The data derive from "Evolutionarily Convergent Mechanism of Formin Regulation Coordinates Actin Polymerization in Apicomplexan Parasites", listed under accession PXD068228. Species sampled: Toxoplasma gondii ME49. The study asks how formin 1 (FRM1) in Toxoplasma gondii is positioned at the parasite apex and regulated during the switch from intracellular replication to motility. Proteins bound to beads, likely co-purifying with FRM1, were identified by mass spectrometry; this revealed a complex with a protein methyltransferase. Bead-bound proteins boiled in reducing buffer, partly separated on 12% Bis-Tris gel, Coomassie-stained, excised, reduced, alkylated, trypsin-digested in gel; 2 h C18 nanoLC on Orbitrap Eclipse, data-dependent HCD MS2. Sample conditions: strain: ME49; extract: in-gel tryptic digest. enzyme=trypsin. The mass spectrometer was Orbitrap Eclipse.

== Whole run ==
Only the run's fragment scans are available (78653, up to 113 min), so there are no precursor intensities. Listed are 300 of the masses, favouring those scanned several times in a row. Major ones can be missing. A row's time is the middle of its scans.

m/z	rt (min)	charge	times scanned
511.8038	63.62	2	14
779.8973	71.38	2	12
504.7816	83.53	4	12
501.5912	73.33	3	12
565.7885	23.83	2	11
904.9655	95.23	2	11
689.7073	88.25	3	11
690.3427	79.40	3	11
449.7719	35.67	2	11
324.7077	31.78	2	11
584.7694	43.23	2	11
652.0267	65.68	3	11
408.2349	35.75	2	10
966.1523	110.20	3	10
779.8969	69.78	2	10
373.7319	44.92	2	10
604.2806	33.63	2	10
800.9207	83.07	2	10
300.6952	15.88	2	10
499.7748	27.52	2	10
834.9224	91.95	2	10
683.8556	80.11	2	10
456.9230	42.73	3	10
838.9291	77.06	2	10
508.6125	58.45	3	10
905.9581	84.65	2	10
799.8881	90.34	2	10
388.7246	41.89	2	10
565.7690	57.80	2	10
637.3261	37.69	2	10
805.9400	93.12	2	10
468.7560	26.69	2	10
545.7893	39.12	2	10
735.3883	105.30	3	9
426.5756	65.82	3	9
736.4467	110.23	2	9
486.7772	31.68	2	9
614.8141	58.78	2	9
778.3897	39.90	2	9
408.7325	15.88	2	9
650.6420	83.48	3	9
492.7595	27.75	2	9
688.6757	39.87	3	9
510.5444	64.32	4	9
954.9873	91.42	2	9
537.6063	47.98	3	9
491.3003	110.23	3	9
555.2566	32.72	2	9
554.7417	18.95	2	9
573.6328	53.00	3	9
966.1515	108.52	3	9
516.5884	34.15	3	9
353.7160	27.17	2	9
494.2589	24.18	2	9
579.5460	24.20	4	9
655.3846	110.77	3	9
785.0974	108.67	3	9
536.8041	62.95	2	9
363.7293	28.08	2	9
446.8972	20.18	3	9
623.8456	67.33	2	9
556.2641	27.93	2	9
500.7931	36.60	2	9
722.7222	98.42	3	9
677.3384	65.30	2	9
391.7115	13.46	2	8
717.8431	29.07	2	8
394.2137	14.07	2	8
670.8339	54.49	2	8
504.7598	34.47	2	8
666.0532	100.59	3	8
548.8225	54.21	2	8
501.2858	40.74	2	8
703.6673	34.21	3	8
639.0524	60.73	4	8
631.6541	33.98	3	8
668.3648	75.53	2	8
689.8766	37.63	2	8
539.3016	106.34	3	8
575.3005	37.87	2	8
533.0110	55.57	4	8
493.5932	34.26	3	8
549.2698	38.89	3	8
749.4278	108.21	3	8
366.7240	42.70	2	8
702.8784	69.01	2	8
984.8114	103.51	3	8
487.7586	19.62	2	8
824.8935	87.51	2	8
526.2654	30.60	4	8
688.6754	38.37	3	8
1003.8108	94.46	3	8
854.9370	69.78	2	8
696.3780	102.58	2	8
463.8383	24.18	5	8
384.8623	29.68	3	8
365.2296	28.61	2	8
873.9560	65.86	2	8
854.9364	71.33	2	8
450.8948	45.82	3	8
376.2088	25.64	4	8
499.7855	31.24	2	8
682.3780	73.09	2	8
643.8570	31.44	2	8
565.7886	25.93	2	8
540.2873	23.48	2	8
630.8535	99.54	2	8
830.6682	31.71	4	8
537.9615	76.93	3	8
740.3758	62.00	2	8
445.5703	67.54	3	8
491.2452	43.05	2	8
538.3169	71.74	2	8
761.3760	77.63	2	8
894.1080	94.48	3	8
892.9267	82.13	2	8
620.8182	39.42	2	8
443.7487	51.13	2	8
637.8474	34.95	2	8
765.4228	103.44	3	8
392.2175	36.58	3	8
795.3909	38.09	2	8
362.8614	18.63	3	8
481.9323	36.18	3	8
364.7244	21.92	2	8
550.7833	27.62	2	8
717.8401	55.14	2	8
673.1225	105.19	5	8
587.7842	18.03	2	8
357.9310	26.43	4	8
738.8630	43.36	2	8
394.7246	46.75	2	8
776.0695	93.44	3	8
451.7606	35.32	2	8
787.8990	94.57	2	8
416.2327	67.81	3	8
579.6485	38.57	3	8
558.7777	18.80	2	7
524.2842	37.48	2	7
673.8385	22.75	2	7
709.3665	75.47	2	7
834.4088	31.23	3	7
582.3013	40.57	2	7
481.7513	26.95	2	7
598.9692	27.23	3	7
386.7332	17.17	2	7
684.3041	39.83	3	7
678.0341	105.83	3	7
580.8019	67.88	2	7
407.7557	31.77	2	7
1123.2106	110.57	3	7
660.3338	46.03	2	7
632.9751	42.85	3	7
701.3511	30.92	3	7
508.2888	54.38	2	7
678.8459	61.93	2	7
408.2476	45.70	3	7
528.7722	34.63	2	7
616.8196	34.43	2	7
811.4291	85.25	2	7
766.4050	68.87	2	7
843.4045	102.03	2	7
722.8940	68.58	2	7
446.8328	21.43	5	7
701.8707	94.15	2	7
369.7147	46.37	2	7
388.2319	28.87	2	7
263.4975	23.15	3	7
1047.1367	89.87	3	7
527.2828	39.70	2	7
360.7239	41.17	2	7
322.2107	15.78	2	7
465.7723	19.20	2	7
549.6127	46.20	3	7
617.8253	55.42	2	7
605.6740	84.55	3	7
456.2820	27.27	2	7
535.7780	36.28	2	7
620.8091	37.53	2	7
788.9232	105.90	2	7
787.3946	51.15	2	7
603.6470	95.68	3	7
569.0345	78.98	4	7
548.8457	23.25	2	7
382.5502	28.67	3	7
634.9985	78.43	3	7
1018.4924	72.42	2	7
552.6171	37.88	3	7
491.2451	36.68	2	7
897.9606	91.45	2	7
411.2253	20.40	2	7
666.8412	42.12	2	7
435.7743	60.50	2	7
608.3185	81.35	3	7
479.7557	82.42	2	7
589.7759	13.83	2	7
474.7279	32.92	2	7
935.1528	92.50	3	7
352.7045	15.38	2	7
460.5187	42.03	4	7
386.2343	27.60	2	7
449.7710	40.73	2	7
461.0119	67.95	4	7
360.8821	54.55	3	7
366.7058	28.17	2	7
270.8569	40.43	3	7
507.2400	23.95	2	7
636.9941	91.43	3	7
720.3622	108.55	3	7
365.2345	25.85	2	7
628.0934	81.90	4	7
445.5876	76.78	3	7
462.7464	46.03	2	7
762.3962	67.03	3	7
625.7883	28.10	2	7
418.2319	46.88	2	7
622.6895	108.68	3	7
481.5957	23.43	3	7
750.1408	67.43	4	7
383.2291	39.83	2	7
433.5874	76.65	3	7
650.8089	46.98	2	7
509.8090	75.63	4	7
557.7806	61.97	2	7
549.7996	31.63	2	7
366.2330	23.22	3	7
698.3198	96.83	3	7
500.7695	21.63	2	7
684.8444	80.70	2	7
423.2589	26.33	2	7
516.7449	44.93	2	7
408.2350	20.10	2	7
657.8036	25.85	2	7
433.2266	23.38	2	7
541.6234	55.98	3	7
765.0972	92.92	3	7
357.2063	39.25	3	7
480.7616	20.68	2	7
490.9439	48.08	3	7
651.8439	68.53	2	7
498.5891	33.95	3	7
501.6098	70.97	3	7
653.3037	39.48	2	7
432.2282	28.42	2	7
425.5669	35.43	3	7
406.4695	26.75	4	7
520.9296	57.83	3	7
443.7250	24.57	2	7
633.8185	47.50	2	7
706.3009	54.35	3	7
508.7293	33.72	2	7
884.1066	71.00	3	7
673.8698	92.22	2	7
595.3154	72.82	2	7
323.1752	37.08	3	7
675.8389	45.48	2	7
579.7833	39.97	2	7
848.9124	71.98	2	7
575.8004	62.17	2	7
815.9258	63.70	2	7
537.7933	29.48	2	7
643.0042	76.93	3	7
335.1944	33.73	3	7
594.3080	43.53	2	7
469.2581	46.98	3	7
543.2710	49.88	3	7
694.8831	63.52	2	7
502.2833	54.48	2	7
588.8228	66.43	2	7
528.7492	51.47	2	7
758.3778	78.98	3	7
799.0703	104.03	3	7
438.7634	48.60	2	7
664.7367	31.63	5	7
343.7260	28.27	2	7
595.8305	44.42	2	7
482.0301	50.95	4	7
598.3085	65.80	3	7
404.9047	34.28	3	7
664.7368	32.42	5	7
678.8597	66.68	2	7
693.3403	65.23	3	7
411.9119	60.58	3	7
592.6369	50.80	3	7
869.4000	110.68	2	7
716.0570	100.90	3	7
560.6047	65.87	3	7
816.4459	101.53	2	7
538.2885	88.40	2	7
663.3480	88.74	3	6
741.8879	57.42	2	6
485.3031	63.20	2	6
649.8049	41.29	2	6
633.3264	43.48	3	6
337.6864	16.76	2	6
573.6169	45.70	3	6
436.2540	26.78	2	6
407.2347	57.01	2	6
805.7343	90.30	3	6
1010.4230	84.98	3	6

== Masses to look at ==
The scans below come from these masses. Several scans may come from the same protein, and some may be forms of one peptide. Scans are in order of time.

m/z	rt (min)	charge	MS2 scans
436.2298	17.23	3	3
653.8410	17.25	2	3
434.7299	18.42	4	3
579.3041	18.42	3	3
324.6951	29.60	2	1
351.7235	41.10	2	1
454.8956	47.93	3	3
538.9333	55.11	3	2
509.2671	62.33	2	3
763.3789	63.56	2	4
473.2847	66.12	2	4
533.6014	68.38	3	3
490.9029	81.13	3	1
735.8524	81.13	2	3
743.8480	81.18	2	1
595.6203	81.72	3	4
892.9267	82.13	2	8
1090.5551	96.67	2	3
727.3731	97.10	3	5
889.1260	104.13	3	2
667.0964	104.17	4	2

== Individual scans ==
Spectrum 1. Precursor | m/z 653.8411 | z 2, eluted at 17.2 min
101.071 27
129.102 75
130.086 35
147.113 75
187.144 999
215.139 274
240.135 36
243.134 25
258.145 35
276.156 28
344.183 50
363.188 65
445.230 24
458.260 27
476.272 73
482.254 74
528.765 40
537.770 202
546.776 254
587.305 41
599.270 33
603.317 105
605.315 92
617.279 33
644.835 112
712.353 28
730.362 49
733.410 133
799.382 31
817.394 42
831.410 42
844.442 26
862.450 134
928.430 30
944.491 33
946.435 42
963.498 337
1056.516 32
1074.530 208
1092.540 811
Rank 1: TIETEKELSEK (near certain)
Fragment ions: y1 = 147.11, y2 = 276.16, y3 = 363.19, y4 = 476.27, y5 = 605.32, y6 = 733.41, y7 = 862.45, y8 = 963.50, y8++ = 482.25, y9 = 1092.54, y9++ = 546.78, y10++ = 603.32, b2 = 215.14, b3 = 344.18, b4 = 445.23, b7 = 831.41, b8 = 944.49, y1-H2O = 129.10, y1-NH3 = 130.09, y2-H2O = 258.15, y4-H2O = 458.26, y5-H2O = 587.31, y7-H2O = 844.44, y9-H2O = 1074.53, y9-H2O++ = 537.77, a2 = 187.14, p-H2O++ = 644.84, int. IE = 243.13

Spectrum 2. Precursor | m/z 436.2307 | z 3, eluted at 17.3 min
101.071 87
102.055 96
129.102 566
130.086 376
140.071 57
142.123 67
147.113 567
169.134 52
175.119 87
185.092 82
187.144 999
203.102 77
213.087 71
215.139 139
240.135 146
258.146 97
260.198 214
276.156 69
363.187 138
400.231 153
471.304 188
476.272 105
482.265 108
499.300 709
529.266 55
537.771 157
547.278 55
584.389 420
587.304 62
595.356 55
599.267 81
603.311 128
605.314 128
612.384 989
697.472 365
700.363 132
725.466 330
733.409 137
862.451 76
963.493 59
Same neutral mass as scan 1, in a different charge state and at about the same time. The peaks in common include scan 1's y2, y3, y4, y5, y6, y7, y8 and y10++.
Rank 1: TIETEKELSEK (near certain)
Fragment ions: y1 = 147.11, y2 = 276.16, y3 = 363.19, y4 = 476.27, y5 = 605.31, y6 = 733.41, y7 = 862.45, y8 = 963.49, y10++ = 603.31, b2 = 215.14, y1-H2O = 129.10, y1-NH3 = 130.09, y2-H2O = 258.15, y5-H2O = 587.30, y9-H2O++ = 537.77, a2 = 187.14, immonium E = 102.06

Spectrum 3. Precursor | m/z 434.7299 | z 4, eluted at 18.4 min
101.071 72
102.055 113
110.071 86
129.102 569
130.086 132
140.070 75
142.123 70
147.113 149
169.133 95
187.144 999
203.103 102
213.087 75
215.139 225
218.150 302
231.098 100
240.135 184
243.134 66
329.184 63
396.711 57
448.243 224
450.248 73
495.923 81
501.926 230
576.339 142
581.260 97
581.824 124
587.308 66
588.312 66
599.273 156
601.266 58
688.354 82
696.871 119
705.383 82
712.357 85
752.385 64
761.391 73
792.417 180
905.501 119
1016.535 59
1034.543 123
Compared with scan 2, the neutral mass is about 429.22 Da heavier. The peaks in common include scan 2's b2 and y1. Shifted by that mass: that scan's y2 to 705.38 (y6 here), y3 to 792.42 (y7 here), y4 to 905.50 (y8 here), y5 to 1034.54 (y9 here).
Rank 1: TIETEKELSEKTEAK (near certain)
Fragment ions: y1 = 147.11, y2 = 218.15, y4 = 448.24, y5 = 576.34, y6 = 705.38, y7 = 792.42, y7++ = 396.71, y8 = 905.50, y9 = 1034.54, y10++ = 581.82, y12++ = 696.87, y13++ = 761.39, b2 = 215.14, y1-H2O = 129.10, y1-NH3 = 130.09, y3-H2O = 329.18, y6-NH3 = 688.35, y9-H2O = 1016.54, y13-H2O++ = 752.39, a2 = 187.14, int. ET-CO = 203.10, int. ET-H2O = 213.09, int. ET = 231.10, int. IE = 243.13, immonium E = 102.06

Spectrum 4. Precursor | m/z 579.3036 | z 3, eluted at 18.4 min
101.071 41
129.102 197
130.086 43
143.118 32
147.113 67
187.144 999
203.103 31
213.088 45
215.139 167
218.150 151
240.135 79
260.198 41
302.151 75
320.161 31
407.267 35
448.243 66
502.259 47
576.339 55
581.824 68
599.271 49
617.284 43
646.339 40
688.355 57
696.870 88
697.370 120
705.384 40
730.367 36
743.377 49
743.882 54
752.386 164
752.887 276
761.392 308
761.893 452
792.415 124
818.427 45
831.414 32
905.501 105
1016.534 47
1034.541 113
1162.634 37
The same neutral mass as scan 3, in a different charge state and at about the same time. Recurring here: that scan's y5, y6, y7, y8, y9, y10++, y12++ and y13++.
Rank 1: TIETEKELSEKTEAK (near certain)
Fragment ions: y1 = 147.11, y2 = 218.15, y4 = 448.24, y5 = 576.34, y6 = 705.38, y7 = 792.42, y8 = 905.50, y9 = 1034.54, y10 = 1162.63, y10++ = 581.82, y11++ = 646.34, y12++ = 696.87, y13++ = 761.39, b2 = 215.14, b7 = 831.41, y1-H2O = 129.10, y1-NH3 = 130.09, y6-NH3 = 688.36, y9-H2O = 1016.53, y13-H2O++ = 752.39, y13-NH3++ = 752.89, a2 = 187.14, y12++ 13C = 697.37, y13++ 13C = 761.89

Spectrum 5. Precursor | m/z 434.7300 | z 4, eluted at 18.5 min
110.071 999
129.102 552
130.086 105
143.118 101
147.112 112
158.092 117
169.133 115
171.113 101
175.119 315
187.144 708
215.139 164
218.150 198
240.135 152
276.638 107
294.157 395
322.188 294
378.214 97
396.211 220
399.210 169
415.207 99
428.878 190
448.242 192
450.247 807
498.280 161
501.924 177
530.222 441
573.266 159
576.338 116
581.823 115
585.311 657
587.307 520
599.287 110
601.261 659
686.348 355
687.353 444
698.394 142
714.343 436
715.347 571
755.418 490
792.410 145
Same precursor as scan 3 and at about the same time. Recurring here: that scan's b2, y1, y2, y4, y5, y7 and y10++.
Rank 1: TIETEKELSEKTEAK (near certain)
Fragment ions: y1 = 147.11, y2 = 218.15, y4 = 448.24, y5 = 576.34, y7 = 792.41, y10++ = 581.82, b2 = 215.14, y1-H2O = 129.10, y1-NH3 = 130.09, b12-H2O++ = 686.35, a2 = 187.14
Likely co-fragmented peptide: LGLSVSHR (2+, m/z 434.75): b2 = 171.11, y1 = 175.12, y3 = 399.21, y4 = 498.28, y5 = 585.31, y6 = 698.39, y7 = 755.42

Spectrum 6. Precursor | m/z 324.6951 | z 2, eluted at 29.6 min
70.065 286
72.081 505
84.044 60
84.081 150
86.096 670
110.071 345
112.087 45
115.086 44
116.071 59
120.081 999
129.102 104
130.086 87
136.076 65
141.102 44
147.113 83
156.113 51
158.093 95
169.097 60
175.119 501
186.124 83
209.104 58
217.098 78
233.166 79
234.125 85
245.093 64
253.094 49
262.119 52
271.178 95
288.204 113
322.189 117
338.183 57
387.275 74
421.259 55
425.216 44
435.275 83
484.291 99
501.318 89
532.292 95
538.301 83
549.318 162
Rank 1: unknown

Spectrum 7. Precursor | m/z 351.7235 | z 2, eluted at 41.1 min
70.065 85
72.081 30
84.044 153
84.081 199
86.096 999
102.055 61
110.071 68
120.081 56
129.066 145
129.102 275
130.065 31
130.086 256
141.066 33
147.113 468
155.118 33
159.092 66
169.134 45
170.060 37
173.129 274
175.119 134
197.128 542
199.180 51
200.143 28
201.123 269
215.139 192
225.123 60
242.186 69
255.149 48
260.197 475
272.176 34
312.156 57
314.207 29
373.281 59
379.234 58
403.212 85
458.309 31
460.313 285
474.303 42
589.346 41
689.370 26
Rank 1: none found

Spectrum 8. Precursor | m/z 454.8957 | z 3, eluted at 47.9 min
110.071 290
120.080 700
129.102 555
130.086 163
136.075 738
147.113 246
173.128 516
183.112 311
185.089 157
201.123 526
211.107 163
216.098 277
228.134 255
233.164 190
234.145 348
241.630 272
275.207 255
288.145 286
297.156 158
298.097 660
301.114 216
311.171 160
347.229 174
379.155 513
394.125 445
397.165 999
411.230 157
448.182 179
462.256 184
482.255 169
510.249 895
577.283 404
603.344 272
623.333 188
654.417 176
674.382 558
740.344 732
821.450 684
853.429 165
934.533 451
Rank 1: HC[Carbamidomethyl]VIIYDDLSK (near certain)
Fragment ions: y1 = 147.11, y2 = 234.15, y3 = 347.23, y4 = 462.26, y5 = 577.28, y6 = 740.34, y7 = 853.43, b2 = 298.10, b3 = 397.17, b4 = 510.25, b5 = 623.33, y1-H2O = 129.10, y1-NH3 = 130.09, b3-H2O = 379.16, a4 = 482.26, int. LS-CO = 173.13, int. LS-H2O = 183.11, int. LS = 201.12, int. YDD = 394.13, immonium H = 110.07, immonium Y = 136.08
Likely co-fragmented peptide: LNTVLFANDVKK (3+, m/z 454.60): b2 = 228.13, y2 = 275.21, y5 = 603.34, y6 = 674.38, y7 = 821.45, y8 = 934.53

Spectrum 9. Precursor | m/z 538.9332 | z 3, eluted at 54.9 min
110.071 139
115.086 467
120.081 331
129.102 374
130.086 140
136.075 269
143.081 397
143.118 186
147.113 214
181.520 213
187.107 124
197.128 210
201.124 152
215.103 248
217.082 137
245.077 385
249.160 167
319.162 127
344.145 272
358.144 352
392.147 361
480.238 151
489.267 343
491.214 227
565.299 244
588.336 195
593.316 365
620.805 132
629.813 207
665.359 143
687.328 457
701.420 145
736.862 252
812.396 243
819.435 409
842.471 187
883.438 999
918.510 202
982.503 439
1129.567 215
Rank 1: AAVDEFVAM[Oxidation]NEFKK (near certain)
Fragment ions: y1 = 147.11, y5 = 665.36, y6 = 812.40, y7 = 883.44, y8 = 982.50, y9 = 1129.57, y9++ = 565.30, y10++ = 629.81, y11++ = 687.33, y12++ = 736.86, b2 = 143.08, y1-H2O = 129.10, y1-NH3 = 130.09, y7-CH4SO = 819.44, y8-CH4SO = 918.51, y10-H2O++ = 620.81, a2 = 115.09, int. VD-CO = 187.11, int. VD = 215.10, int. DE-CO = 217.08, int. DE = 245.08, int. VDE = 344.15, int. DEF = 392.15, int. VDEF = 491.21, immonium F = 120.08

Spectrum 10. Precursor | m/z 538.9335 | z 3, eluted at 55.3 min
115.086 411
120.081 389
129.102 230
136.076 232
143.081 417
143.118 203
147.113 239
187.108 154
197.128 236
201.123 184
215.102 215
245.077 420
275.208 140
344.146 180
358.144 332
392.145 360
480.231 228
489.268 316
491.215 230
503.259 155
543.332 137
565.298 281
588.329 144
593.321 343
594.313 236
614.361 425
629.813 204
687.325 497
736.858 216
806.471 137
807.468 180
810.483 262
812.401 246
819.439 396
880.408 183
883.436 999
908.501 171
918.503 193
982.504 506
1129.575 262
Same precursor as scan 9 and at about the same time. Recurring here: that scan's y1, y6, y7, y8, y9, y10++, y11++ and y12++.
Rank 1: AAVDEFVAM[Oxidation]NEFKK (near certain)
Fragment ions: y1 = 147.11, y2 = 275.21, y6 = 812.40, y7 = 883.44, y8 = 982.50, y9 = 1129.58, y10++ = 629.81, y11++ = 687.33, y12++ = 736.86, b2 = 143.08, y1-H2O = 129.10, y7-CH4SO = 819.44, y8-CH4SO = 918.50, a2 = 115.09, int. VD-CO = 187.11, int. VD = 215.10, int. DE = 245.08, int. VDE = 344.15, int. DEF = 392.15, int. VDEF = 491.22, immonium F = 120.08

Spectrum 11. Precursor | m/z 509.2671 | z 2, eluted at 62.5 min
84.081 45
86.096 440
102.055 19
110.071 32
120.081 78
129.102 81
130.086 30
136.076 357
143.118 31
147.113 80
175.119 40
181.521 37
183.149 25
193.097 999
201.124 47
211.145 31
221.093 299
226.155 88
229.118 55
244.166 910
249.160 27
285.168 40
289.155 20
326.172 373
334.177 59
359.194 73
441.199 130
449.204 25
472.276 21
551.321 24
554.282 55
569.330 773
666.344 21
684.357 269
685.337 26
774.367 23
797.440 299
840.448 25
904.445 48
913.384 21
Rank 1: GYLDPLDPK (near certain)
Fragment ions: y1 = 147.11, y2 = 244.17, y3 = 359.19, y4 = 472.28, y5 = 569.33, y5++ = 285.17, y6 = 684.36, y7 = 797.44, b2 = 221.09, b3 = 334.18, b4 = 449.20, b7 = 774.37, y1-H2O = 129.10, y1-NH3 = 130.09, y2-H2O = 226.16, y5-H2O = 551.32, y6-H2O = 666.34, a2 = 193.10, int. PL-CO = 183.15, int. LD-CO = 201.12, int. PL = 211.15, int. LD = 229.12, int. LDP = 326.17, int. DPLD = 441.20, immonium K-NH3 = 84.08, immonium L/I = 86.10, immonium Y = 136.08

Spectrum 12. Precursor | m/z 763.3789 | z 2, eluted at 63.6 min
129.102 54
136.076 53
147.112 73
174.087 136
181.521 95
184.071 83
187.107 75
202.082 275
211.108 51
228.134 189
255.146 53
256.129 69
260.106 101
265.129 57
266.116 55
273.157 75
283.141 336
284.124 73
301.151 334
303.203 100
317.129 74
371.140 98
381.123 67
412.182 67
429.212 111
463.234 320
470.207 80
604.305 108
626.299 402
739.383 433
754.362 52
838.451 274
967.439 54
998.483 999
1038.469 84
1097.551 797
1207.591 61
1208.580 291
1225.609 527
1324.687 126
Rank 1: NSVQVC[Carbamidomethyl]VLYC[Carbamidomethyl]GVK (near certain)
Fragment ions: y1 = 147.11, y3 = 303.20, y4 = 463.23, y5 = 626.30, y6 = 739.38, y7 = 838.45, y8 = 998.48, y9 = 1097.55, y10 = 1225.61, y11 = 1324.69, b2 = 202.08, b3 = 301.15, b4 = 429.21, y1-H2O = 129.10, y10-NH3 = 1208.58, b2-H2O = 184.07, b3-H2O = 283.14, b3-NH3 = 284.12, b4-NH3 = 412.18, a2 = 174.09, a3 = 273.16, int. SV = 187.11, int. VQ = 228.13, int. VC[Carbamidomethyl] = 260.11, int. C[Carbamidomethyl]GV = 317.13, int. YC[Carbamidomethyl]G = 381.12, immonium Y = 136.08

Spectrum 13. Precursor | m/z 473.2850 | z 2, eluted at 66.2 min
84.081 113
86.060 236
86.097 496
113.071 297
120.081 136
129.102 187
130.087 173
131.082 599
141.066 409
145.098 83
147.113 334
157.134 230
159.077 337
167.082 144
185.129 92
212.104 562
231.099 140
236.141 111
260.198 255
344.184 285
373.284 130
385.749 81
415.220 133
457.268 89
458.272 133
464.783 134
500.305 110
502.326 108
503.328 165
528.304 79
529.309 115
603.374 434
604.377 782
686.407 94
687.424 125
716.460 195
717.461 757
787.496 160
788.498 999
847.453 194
Rank 1: GTALTELLK (near certain)
Fragment ions: y1 = 147.11, y2 = 260.20, y3 = 373.28, y4 = 502.33, y5 = 603.37, y6 = 716.46, y7 = 787.50, b2 = 159.08, y1-H2O = 129.10, y1-NH3 = 130.09, b2-H2O = 141.07, b3-H2O = 212.10, a2 = 131.08, int. AL-CO = 157.13, int. AL = 185.13, int. TE = 231.10, int. LTE = 344.18, int. ALTE = 415.22, int. LTEL = 457.27, immonium K-NH3 = 84.08, immonium L/I = 86.10

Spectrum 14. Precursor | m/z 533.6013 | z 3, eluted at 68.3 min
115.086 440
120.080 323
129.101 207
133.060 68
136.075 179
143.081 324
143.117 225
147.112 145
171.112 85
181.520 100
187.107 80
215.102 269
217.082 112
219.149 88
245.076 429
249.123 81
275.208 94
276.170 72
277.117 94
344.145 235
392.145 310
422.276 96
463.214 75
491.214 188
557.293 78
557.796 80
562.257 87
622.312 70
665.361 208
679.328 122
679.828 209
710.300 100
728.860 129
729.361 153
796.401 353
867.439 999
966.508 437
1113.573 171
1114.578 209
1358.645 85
Relative to scan 9, the neutral mass is about 16.00 Da lighter. Shared peaks include that scan's b2, y1 and y5. Moved by the same mass, divided by the ion's charge: that scan's y6 to 796.40, y7 to 867.44, y8 to 966.51, y9 to 1113.57, y9++ to 557.29.
Rank 1: AAVDEFVAMNEFKK (near certain)
Fragment ions: y1 = 147.11, y2 = 275.21, y3 = 422.28, y5 = 665.36, y6 = 796.40, y7 = 867.44, y8 = 966.51, y9 = 1113.57, y9++ = 557.29, y11++ = 679.33, y12++ = 728.86, b2 = 143.08, y1-H2O = 129.10, a2 = 115.09, int. AV-CO = 143.12, int. AV = 171.11, int. VD-CO = 187.11, int. VD = 215.10, int. DE-CO = 217.08, int. DE = 245.08, int. EF-CO = 249.12, int. FK = 276.17, int. EF = 277.12, int. VDE = 344.15, int. DEF = 392.15, int. VDEF = 491.21, immonium F = 120.08, y9++ 13C = 557.80, y12++ 13C = 729.36, y9 13C = 1114.58

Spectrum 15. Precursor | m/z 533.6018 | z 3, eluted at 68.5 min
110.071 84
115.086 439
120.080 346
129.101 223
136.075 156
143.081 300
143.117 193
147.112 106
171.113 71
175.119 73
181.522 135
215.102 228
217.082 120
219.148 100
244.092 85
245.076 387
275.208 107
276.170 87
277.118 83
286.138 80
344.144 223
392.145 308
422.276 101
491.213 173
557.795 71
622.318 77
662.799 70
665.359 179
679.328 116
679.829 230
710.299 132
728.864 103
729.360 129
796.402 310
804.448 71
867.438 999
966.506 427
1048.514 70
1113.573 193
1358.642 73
The same precursor as scan 14 and at about the same time. Recurring here: that scan's y3, y5, y6, y7, y8, y9, y11++ and y12++.
Rank 1: AAVDEFVAMNEFKK (near certain)
Fragment ions: y1 = 147.11, y2 = 275.21, y3 = 422.28, y5 = 665.36, y6 = 796.40, y7 = 867.44, y8 = 966.51, y9 = 1113.57, y11++ = 679.33, y12++ = 728.86, b2 = 143.08, y1-H2O = 129.10, a2 = 115.09, int. AV-CO = 143.12, int. AV = 171.11, int. VD = 215.10, int. DE-CO = 217.08, int. NE = 244.09, int. DE = 245.08, int. FK = 276.17, int. EF = 277.12, int. AVD = 286.14, int. VDE = 344.14, int. DEF = 392.15, int. VDEF = 491.21, immonium F = 120.08, y12++ 13C = 729.36

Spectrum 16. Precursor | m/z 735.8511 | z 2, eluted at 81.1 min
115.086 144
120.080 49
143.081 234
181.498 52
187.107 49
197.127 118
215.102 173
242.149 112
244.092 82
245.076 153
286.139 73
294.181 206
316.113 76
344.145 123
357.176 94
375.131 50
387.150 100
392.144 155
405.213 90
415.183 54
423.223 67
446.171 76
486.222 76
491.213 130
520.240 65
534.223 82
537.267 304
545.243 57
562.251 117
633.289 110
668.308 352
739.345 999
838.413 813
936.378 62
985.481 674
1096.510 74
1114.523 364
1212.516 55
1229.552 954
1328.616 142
Compared with scan 14, the neutral mass is about 128.09 Da lighter. Shared peaks include that scan's b2. Moved by the same mass: that scan's y3 to 294.18 (y2 here), y5 to 537.27 (y4 here), y6 to 668.31 (y5 here), y7 to 739.35 (y6 here), y8 to 838.41 (y7 here).
Rank 1: AAVDEFVAMNEFK (near certain)
Fragment ions: y2 = 294.18, y3 = 423.22, y4 = 537.27, y5 = 668.31, y6 = 739.35, y7 = 838.41, y8 = 985.48, y9 = 1114.52, y10 = 1229.55, y11 = 1328.62, b2 = 143.08, b3 = 242.15, b4 = 357.18, b5 = 486.22, b6 = 633.29, y3-H2O = 405.21, y4-NH3 = 520.24, y9-H2O = 1096.51, y10-NH3 = 1212.52, a2 = 115.09, int. VD-CO = 187.11, int. VD = 215.10, int. NE = 244.09, int. DE = 245.08, int. AVD = 286.14, int. VDE = 344.15, int. MNE = 375.13, int. DEF = 392.14, int. AVDE = 415.18, int. AMNE = 446.17, int. VDEF = 491.21, immonium F = 120.08

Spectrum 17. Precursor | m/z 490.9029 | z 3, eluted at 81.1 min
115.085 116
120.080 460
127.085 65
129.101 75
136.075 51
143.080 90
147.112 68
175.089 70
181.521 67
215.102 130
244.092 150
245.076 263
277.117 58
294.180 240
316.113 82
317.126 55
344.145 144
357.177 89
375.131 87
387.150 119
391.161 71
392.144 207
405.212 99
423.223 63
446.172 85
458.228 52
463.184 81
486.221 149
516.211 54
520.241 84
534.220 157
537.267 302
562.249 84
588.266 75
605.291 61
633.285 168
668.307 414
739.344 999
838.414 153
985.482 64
Same neutral mass as scan 16, at another charge and at about the same time. The peaks in common include scan 16's b6, y2, y3, y4, y5, y6, y7 and y8.
Rank 1: AAVDEFVAMNEFK (near certain)
Fragment ions: y1 = 147.11, y2 = 294.18, y3 = 423.22, y4 = 537.27, y5 = 668.31, y6 = 739.34, y7 = 838.41, y8 = 985.48, b2 = 143.08, b4 = 357.18, b5 = 486.22, b6 = 633.29, y1-H2O = 129.10, y3-H2O = 405.21, y4-NH3 = 520.24, a2 = 115.09, a5 = 458.23, a6 = 605.29, int. VD = 215.10, int. NE = 244.09, int. DE = 245.08, int. EF = 277.12, int. AMN = 317.13, int. VDE = 344.15, int. MNE = 375.13, int. NEF = 391.16, int. DEF = 392.14, int. AMNE = 446.17, immonium F = 120.08

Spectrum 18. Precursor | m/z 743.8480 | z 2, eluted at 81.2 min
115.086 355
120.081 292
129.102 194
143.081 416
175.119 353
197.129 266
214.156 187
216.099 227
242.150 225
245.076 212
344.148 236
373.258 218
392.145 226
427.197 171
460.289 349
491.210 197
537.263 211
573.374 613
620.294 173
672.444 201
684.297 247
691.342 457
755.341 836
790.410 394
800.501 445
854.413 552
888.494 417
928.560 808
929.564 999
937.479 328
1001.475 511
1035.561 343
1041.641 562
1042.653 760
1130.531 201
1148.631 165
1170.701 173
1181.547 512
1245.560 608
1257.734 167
Relative to scan 16, the neutral mass is about 15.99 Da heavier. Shared peaks include that scan's b2, b3 and y4. Moved by the same mass: that scan's y5 to 684.30, y6 to 755.34, y7 to 854.41, y8 to 1001.48, y9 to 1130.53.
Rank 1: AAVDEFVAM[Oxidation]NEFK (near certain)
Fragment ions: y4 = 537.26, y5 = 684.30, y6 = 755.34, y7 = 854.41, y8 = 1001.48, y9 = 1130.53, y10 = 1245.56, b2 = 143.08, b3 = 242.15, y1-H2O = 129.10, y6-CH4SO = 691.34, y7-CH4SO = 790.41, y8-CH4SO = 937.48, y10-CH4SO = 1181.55, a2 = 115.09, a3 = 214.16, int. VDE = 344.15, int. DEF = 392.15, immonium F = 120.08
Likely co-fragmented peptide: AASSQLQQVLSVVR (2+, m/z 743.42): y1 = 175.12, y3 = 373.26, y4 = 460.29, y5 = 573.37, y6 = 672.44, y7 = 800.50, y8 = 928.56, y9 = 1041.64

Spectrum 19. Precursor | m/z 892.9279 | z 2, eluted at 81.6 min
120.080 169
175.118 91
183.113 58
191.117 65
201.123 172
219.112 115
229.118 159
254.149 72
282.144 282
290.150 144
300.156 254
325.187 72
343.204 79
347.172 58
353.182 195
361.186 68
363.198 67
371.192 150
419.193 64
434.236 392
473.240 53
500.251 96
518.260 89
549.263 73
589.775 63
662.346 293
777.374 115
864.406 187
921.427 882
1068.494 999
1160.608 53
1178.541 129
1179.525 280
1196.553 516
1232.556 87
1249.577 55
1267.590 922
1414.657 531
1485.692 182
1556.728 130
Rank 1: EVAAFAQFGSDLDASTR (near certain)
Fragment ions: y1 = 175.12, y3 = 363.20, y4 = 434.24, y5 = 549.26, y6 = 662.35, y7 = 777.37, y8 = 864.41, y9 = 921.43, y10 = 1068.49, y11 = 1196.55, y12 = 1267.59, y13 = 1414.66, y14 = 1485.69, y15 = 1556.73, b2 = 229.12, b3 = 300.16, b4 = 371.19, b5 = 518.26, y11-H2O = 1178.54, y11-NH3 = 1179.53, y11-H2O++ = 589.78, y12-H2O = 1249.58, b3-H2O = 282.14, b4-H2O = 353.18, b5-H2O = 500.25, a2 = 201.12, int. AF-CO = 191.12, int. AF = 219.11, int. AAF = 290.15, int. FAQ = 347.17, int. AAFA = 361.19, immonium F = 120.08

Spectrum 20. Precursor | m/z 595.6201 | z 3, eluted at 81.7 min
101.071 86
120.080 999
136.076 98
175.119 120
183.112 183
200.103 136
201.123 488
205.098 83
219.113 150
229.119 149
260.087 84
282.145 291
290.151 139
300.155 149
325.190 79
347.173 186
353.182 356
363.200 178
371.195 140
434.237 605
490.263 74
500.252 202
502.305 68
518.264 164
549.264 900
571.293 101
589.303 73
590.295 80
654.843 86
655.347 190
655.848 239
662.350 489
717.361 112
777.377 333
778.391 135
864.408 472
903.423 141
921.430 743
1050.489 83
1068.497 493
The same neutral mass as scan 19, in a different charge state and at about the same time. The peaks in common include scan 19's b5, y1, y3, y4, y5, y6, y7 and y10.
Rank 1: EVAAFAQFGSDLDASTR (near certain)
Fragment ions: y1 = 175.12, y3 = 363.20, y4 = 434.24, y5 = 549.26, y6 = 662.35, y7 = 777.38, y10 = 1068.50, b2 = 229.12, b3 = 300.16, b4 = 371.20, b5 = 518.26, b6 = 589.30, b7 = 717.36, y10-H2O = 1050.49, b3-H2O = 282.15, b4-H2O = 353.18, b5-H2O = 500.25, b6-H2O = 571.29, a2 = 201.12, int. AQ = 200.10, int. FG = 205.10, int. AF = 219.11, int. GSD = 260.09, int. AAF = 290.15, int. FAQ = 347.17, immonium Q = 101.07, immonium F = 120.08

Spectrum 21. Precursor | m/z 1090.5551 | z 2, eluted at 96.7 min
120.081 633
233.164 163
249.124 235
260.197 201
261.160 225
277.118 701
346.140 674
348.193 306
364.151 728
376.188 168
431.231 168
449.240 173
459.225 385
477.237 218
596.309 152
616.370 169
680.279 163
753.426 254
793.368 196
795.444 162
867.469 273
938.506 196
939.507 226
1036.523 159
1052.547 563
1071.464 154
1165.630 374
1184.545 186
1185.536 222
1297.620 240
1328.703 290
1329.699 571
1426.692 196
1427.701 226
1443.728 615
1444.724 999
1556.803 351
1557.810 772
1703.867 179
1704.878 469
Rank 1: FESLFIDYINANHQDILK (near certain)
Fragment ions: y2 = 260.20, y5 = 616.37, y6 = 753.43, y7 = 867.47, y8 = 938.51, y9 = 1052.55, y10 = 1165.63, y11 = 1328.70, y12 = 1443.73, y13 = 1556.80, y14 = 1703.87, b2 = 277.12, b3 = 364.15, b4 = 477.24, b12 = 1427.70, y12-NH3 = 1426.69, b3-H2O = 346.14, b4-H2O = 459.23, a2 = 249.12, a4 = 449.24, int. LF-CO = 233.16, int. LF = 261.16, int. SLF = 348.19, int. FID = 376.19, immonium F = 120.08, y8 13C = 939.51, y12 13C = 1444.72

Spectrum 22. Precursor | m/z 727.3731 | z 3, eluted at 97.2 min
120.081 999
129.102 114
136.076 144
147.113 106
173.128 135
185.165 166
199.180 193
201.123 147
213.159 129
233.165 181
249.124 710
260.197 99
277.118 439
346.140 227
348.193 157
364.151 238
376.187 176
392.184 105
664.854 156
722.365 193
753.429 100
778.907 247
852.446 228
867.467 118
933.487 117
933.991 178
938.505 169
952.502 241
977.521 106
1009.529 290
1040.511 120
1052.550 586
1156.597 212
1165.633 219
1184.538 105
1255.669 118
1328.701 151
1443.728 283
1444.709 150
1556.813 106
The same neutral mass as scan 21, at another charge and at about the same time. Recurring here: scan 21's y6, y7, y8, y9, y10, y11, y12 and y13.
Rank 1: FESLFIDYINANHQDILK (near certain)
Fragment ions: y1 = 147.11, y2 = 260.20, y6 = 753.43, y7 = 867.47, y8 = 938.51, y9 = 1052.55, y10 = 1165.63, y11 = 1328.70, y11++ = 664.85, y12 = 1443.73, y12++ = 722.37, y13 = 1556.81, y13++ = 778.91, y14++ = 852.45, y16++ = 952.50, b2 = 277.12, b3 = 364.15, y1-H2O = 129.10, b3-H2O = 346.14, a2 = 249.12, int. SL-CO = 173.13, int. SL = 201.12, int. SLF = 348.19, int. FID = 376.19, int. IDY = 392.18, immonium F = 120.08, immonium Y = 136.08

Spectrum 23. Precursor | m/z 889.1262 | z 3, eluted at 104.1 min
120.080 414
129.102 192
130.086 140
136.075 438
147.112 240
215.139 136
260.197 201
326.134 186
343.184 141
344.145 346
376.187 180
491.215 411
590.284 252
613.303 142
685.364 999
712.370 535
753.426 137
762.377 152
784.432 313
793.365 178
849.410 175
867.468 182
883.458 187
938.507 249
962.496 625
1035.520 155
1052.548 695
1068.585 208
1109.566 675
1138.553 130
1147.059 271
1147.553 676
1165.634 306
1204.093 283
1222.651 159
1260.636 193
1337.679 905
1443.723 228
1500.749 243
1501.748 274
Relative to scan 22, the neutral mass is about 485.26 Da heavier. Recurring here: scan 22's y1, y2, y6, y7, y8, y9, y10 and y12. Moved by the same mass: that scan's b2 to 762.38 (b6 here), b3 to 849.41 (b7 here).
Rank 1: EISRFESLFIDYINANHQDILK (near certain)
Fragment ions: y1 = 147.11, y2 = 260.20, y6 = 753.43, y7 = 867.47, y8 = 938.51, y9 = 1052.55, y10 = 1165.63, y12 = 1443.72, b6 = 762.38, b7 = 849.41, b8 = 962.50, b9 = 1109.57, b10 = 1222.65, b11 = 1337.68, b12 = 1500.75, b19++ = 1147.06, y1-H2O = 129.10, y1-NH3 = 130.09, y9-NH3 = 1035.52, a2 = 215.14, p-NH3+++ = 883.46, int. FID = 376.19, immonium F = 120.08, immonium Y = 136.08, b19++ 13C = 1147.55, b12 13C = 1501.75

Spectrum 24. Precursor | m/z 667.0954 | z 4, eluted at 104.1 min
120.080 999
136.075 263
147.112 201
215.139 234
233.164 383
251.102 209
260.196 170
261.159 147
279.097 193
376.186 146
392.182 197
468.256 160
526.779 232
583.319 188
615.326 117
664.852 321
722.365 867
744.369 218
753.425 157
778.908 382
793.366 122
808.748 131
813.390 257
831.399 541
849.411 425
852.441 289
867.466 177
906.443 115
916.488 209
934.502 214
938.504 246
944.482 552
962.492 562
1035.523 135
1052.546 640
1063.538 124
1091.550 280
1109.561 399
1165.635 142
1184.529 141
Same neutral mass as scan 23, at another charge and at about the same time. The peaks in common include scan 23's b9, y1, y2, y6, y7, y8, y9 and y10.
Rank 1: EISRFESLFIDYINANHQDILK (near certain)
Fragment ions: y1 = 147.11, y2 = 260.20, y6 = 753.43, y7 = 867.47, y8 = 938.50, y9 = 1052.55, y9++ = 526.78, y10 = 1165.64, y10++ = 583.32, y11++ = 664.85, y12++ = 722.37, y13++ = 778.91, y14++ = 852.44, b7 = 849.41, b8 = 962.49, b9 = 1109.56, y9-NH3 = 1035.52, b4-H2O = 468.26, b5-H2O = 615.33, b6-H2O = 744.37, b7-H2O = 831.40, b8-H2O = 944.48, b9-H2O = 1091.55, a2 = 215.14, a8 = 934.50, int. LF-CO = 233.16, int. DY-CO = 251.10, int. LF = 261.16, int. DY = 279.10, int. FID = 376.19, int. IDY = 392.18, immonium F = 120.08, immonium Y = 136.08

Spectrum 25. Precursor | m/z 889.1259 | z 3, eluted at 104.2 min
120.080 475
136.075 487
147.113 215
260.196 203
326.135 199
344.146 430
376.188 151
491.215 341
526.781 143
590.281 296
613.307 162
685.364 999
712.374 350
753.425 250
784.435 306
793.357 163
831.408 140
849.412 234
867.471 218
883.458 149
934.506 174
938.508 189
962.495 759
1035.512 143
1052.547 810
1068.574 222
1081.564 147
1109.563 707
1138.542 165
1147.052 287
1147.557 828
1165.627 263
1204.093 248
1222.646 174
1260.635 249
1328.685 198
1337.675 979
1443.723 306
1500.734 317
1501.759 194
The same precursor as scan 23 and at about the same time. Shared peaks include scan 23's y1, y2, y6, y7, y8, y9, y10 and y12.
Rank 1: EISRFESLFIDYINANHQDILK (near certain)
Fragment ions: y1 = 147.11, y2 = 260.20, y6 = 753.43, y7 = 867.47, y8 = 938.51, y9 = 1052.55, y9++ = 526.78, y10 = 1165.63, y11 = 1328.69, y12 = 1443.72, b7 = 849.41, b8 = 962.50, b9 = 1109.56, b10 = 1222.65, b11 = 1337.68, b12 = 1500.73, b19++ = 1147.05, y9-NH3 = 1035.51, b7-H2O = 831.41, b19-NH3++ = 1138.54, a9 = 1081.56, p-NH3+++ = 883.46, int. FID = 376.19, immonium F = 120.08, immonium Y = 136.08

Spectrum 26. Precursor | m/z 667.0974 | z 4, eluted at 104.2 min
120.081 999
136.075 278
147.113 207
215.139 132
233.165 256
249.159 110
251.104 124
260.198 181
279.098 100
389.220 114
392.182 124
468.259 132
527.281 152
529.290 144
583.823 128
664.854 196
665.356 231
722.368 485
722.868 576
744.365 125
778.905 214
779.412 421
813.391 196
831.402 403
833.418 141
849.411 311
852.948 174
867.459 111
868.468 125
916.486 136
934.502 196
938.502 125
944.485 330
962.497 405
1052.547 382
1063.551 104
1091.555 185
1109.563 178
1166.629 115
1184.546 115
The same neutral mass as scan 23, in a different charge state and at about the same time. Shared peaks include scan 23's b7, b8, b9, y1, y2, y7, y8 and y9.
Rank 1: EISRFESLFIDYINANHQDILK (near certain)
Fragment ions: y1 = 147.11, y2 = 260.20, y7 = 867.46, y8 = 938.50, y9 = 1052.55, y10+++ = 389.22, y11++ = 664.85, y12++ = 722.37, y13++ = 778.91, y19+++ = 779.41, b7 = 849.41, b8 = 962.50, b9 = 1109.56, b4-H2O = 468.26, b6-H2O = 744.37, b7-H2O = 831.40, b8-H2O = 944.49, b9-H2O = 1091.56, a2 = 215.14, a8 = 934.50, int. DY-CO = 251.10, int. DY = 279.10, int. IDY = 392.18, immonium F = 120.08, immonium Y = 136.08, y11++ 13C = 665.36, y12++ 13C = 722.87

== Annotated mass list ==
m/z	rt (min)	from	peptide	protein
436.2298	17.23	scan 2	TIETEKELSEK	ATP synthase subunit alpha (A0A7J6K5K9)
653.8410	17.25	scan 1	TIETEKELSEK	ATP synthase subunit alpha (A0A7J6K5K9)
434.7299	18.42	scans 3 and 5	TIETEKELSEKTEAK	ATP synthase subunit alpha (A0A7J6K5K9)
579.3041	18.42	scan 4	TIETEKELSEKTEAK	ATP synthase subunit alpha (A0A7J6K5K9)
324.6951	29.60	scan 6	unknown	-
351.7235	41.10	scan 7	unknown	-
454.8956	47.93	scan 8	HC[Carbamidomethyl]VIIYDDLSK	ATP synthase subunit alpha (A0A7J6K5K9)
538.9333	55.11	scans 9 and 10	AAVDEFVAM[Oxidation]NEFKK	ATP synthase subunit alpha (A0A7J6K5K9)
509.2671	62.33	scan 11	GYLDPLDPK	ATP synthase subunit alpha (A0A7J6K5K9)
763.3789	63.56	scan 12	NSVQVC[Carbamidomethyl]VLYC[Carbamidomethyl]GVK	ATP synthase subunit alpha (A0A7J6K5K9)
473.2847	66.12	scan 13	GTALTELLK	ATP synthase subunit alpha (A0A7J6K5K9)
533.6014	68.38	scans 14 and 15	AAVDEFVAMNEFKK	ATP synthase subunit alpha (A0A7J6K5K9)
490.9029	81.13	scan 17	AAVDEFVAMNEFK	ATP synthase subunit alpha (A0A7J6K5K9)
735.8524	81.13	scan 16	AAVDEFVAMNEFK	ATP synthase subunit alpha (A0A7J6K5K9)
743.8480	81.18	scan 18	AAVDEFVAM[Oxidation]NEFK	ATP synthase subunit alpha (A0A7J6K5K9)
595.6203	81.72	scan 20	EVAAFAQFGSDLDASTR	ATP synthase subunit alpha (A0A7J6K5K9)
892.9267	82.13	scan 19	EVAAFAQFGSDLDASTR	ATP synthase subunit alpha (A0A7J6K5K9)
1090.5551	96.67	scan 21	FESLFIDYINANHQDILK	ATP synthase subunit alpha (A0A7J6K5K9)
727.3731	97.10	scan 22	FESLFIDYINANHQDILK	ATP synthase subunit alpha (A0A7J6K5K9)
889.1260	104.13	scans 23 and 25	EISRFESLFIDYINANHQDILK	ATP synthase subunit alpha (A0A7J6K5K9)
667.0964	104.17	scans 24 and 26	EISRFESLFIDYINANHQDILK	ATP synthase subunit alpha (A0A7J6K5K9)

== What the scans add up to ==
- Scans 1, 2, 3, 4, 5, 8, 9, 10, 11, 12, 13, 14, 15, 16, 17, 18, 19, 20, 21, 22, 23, 24, 25 and 26: 11 peptides of ATP synthase subunit alpha (TGRH88_034710, A0A7J6K5K9). These scans cover residues 315-325, 451-467, 473-481, 490-548 and 551-564 of its 565 residues.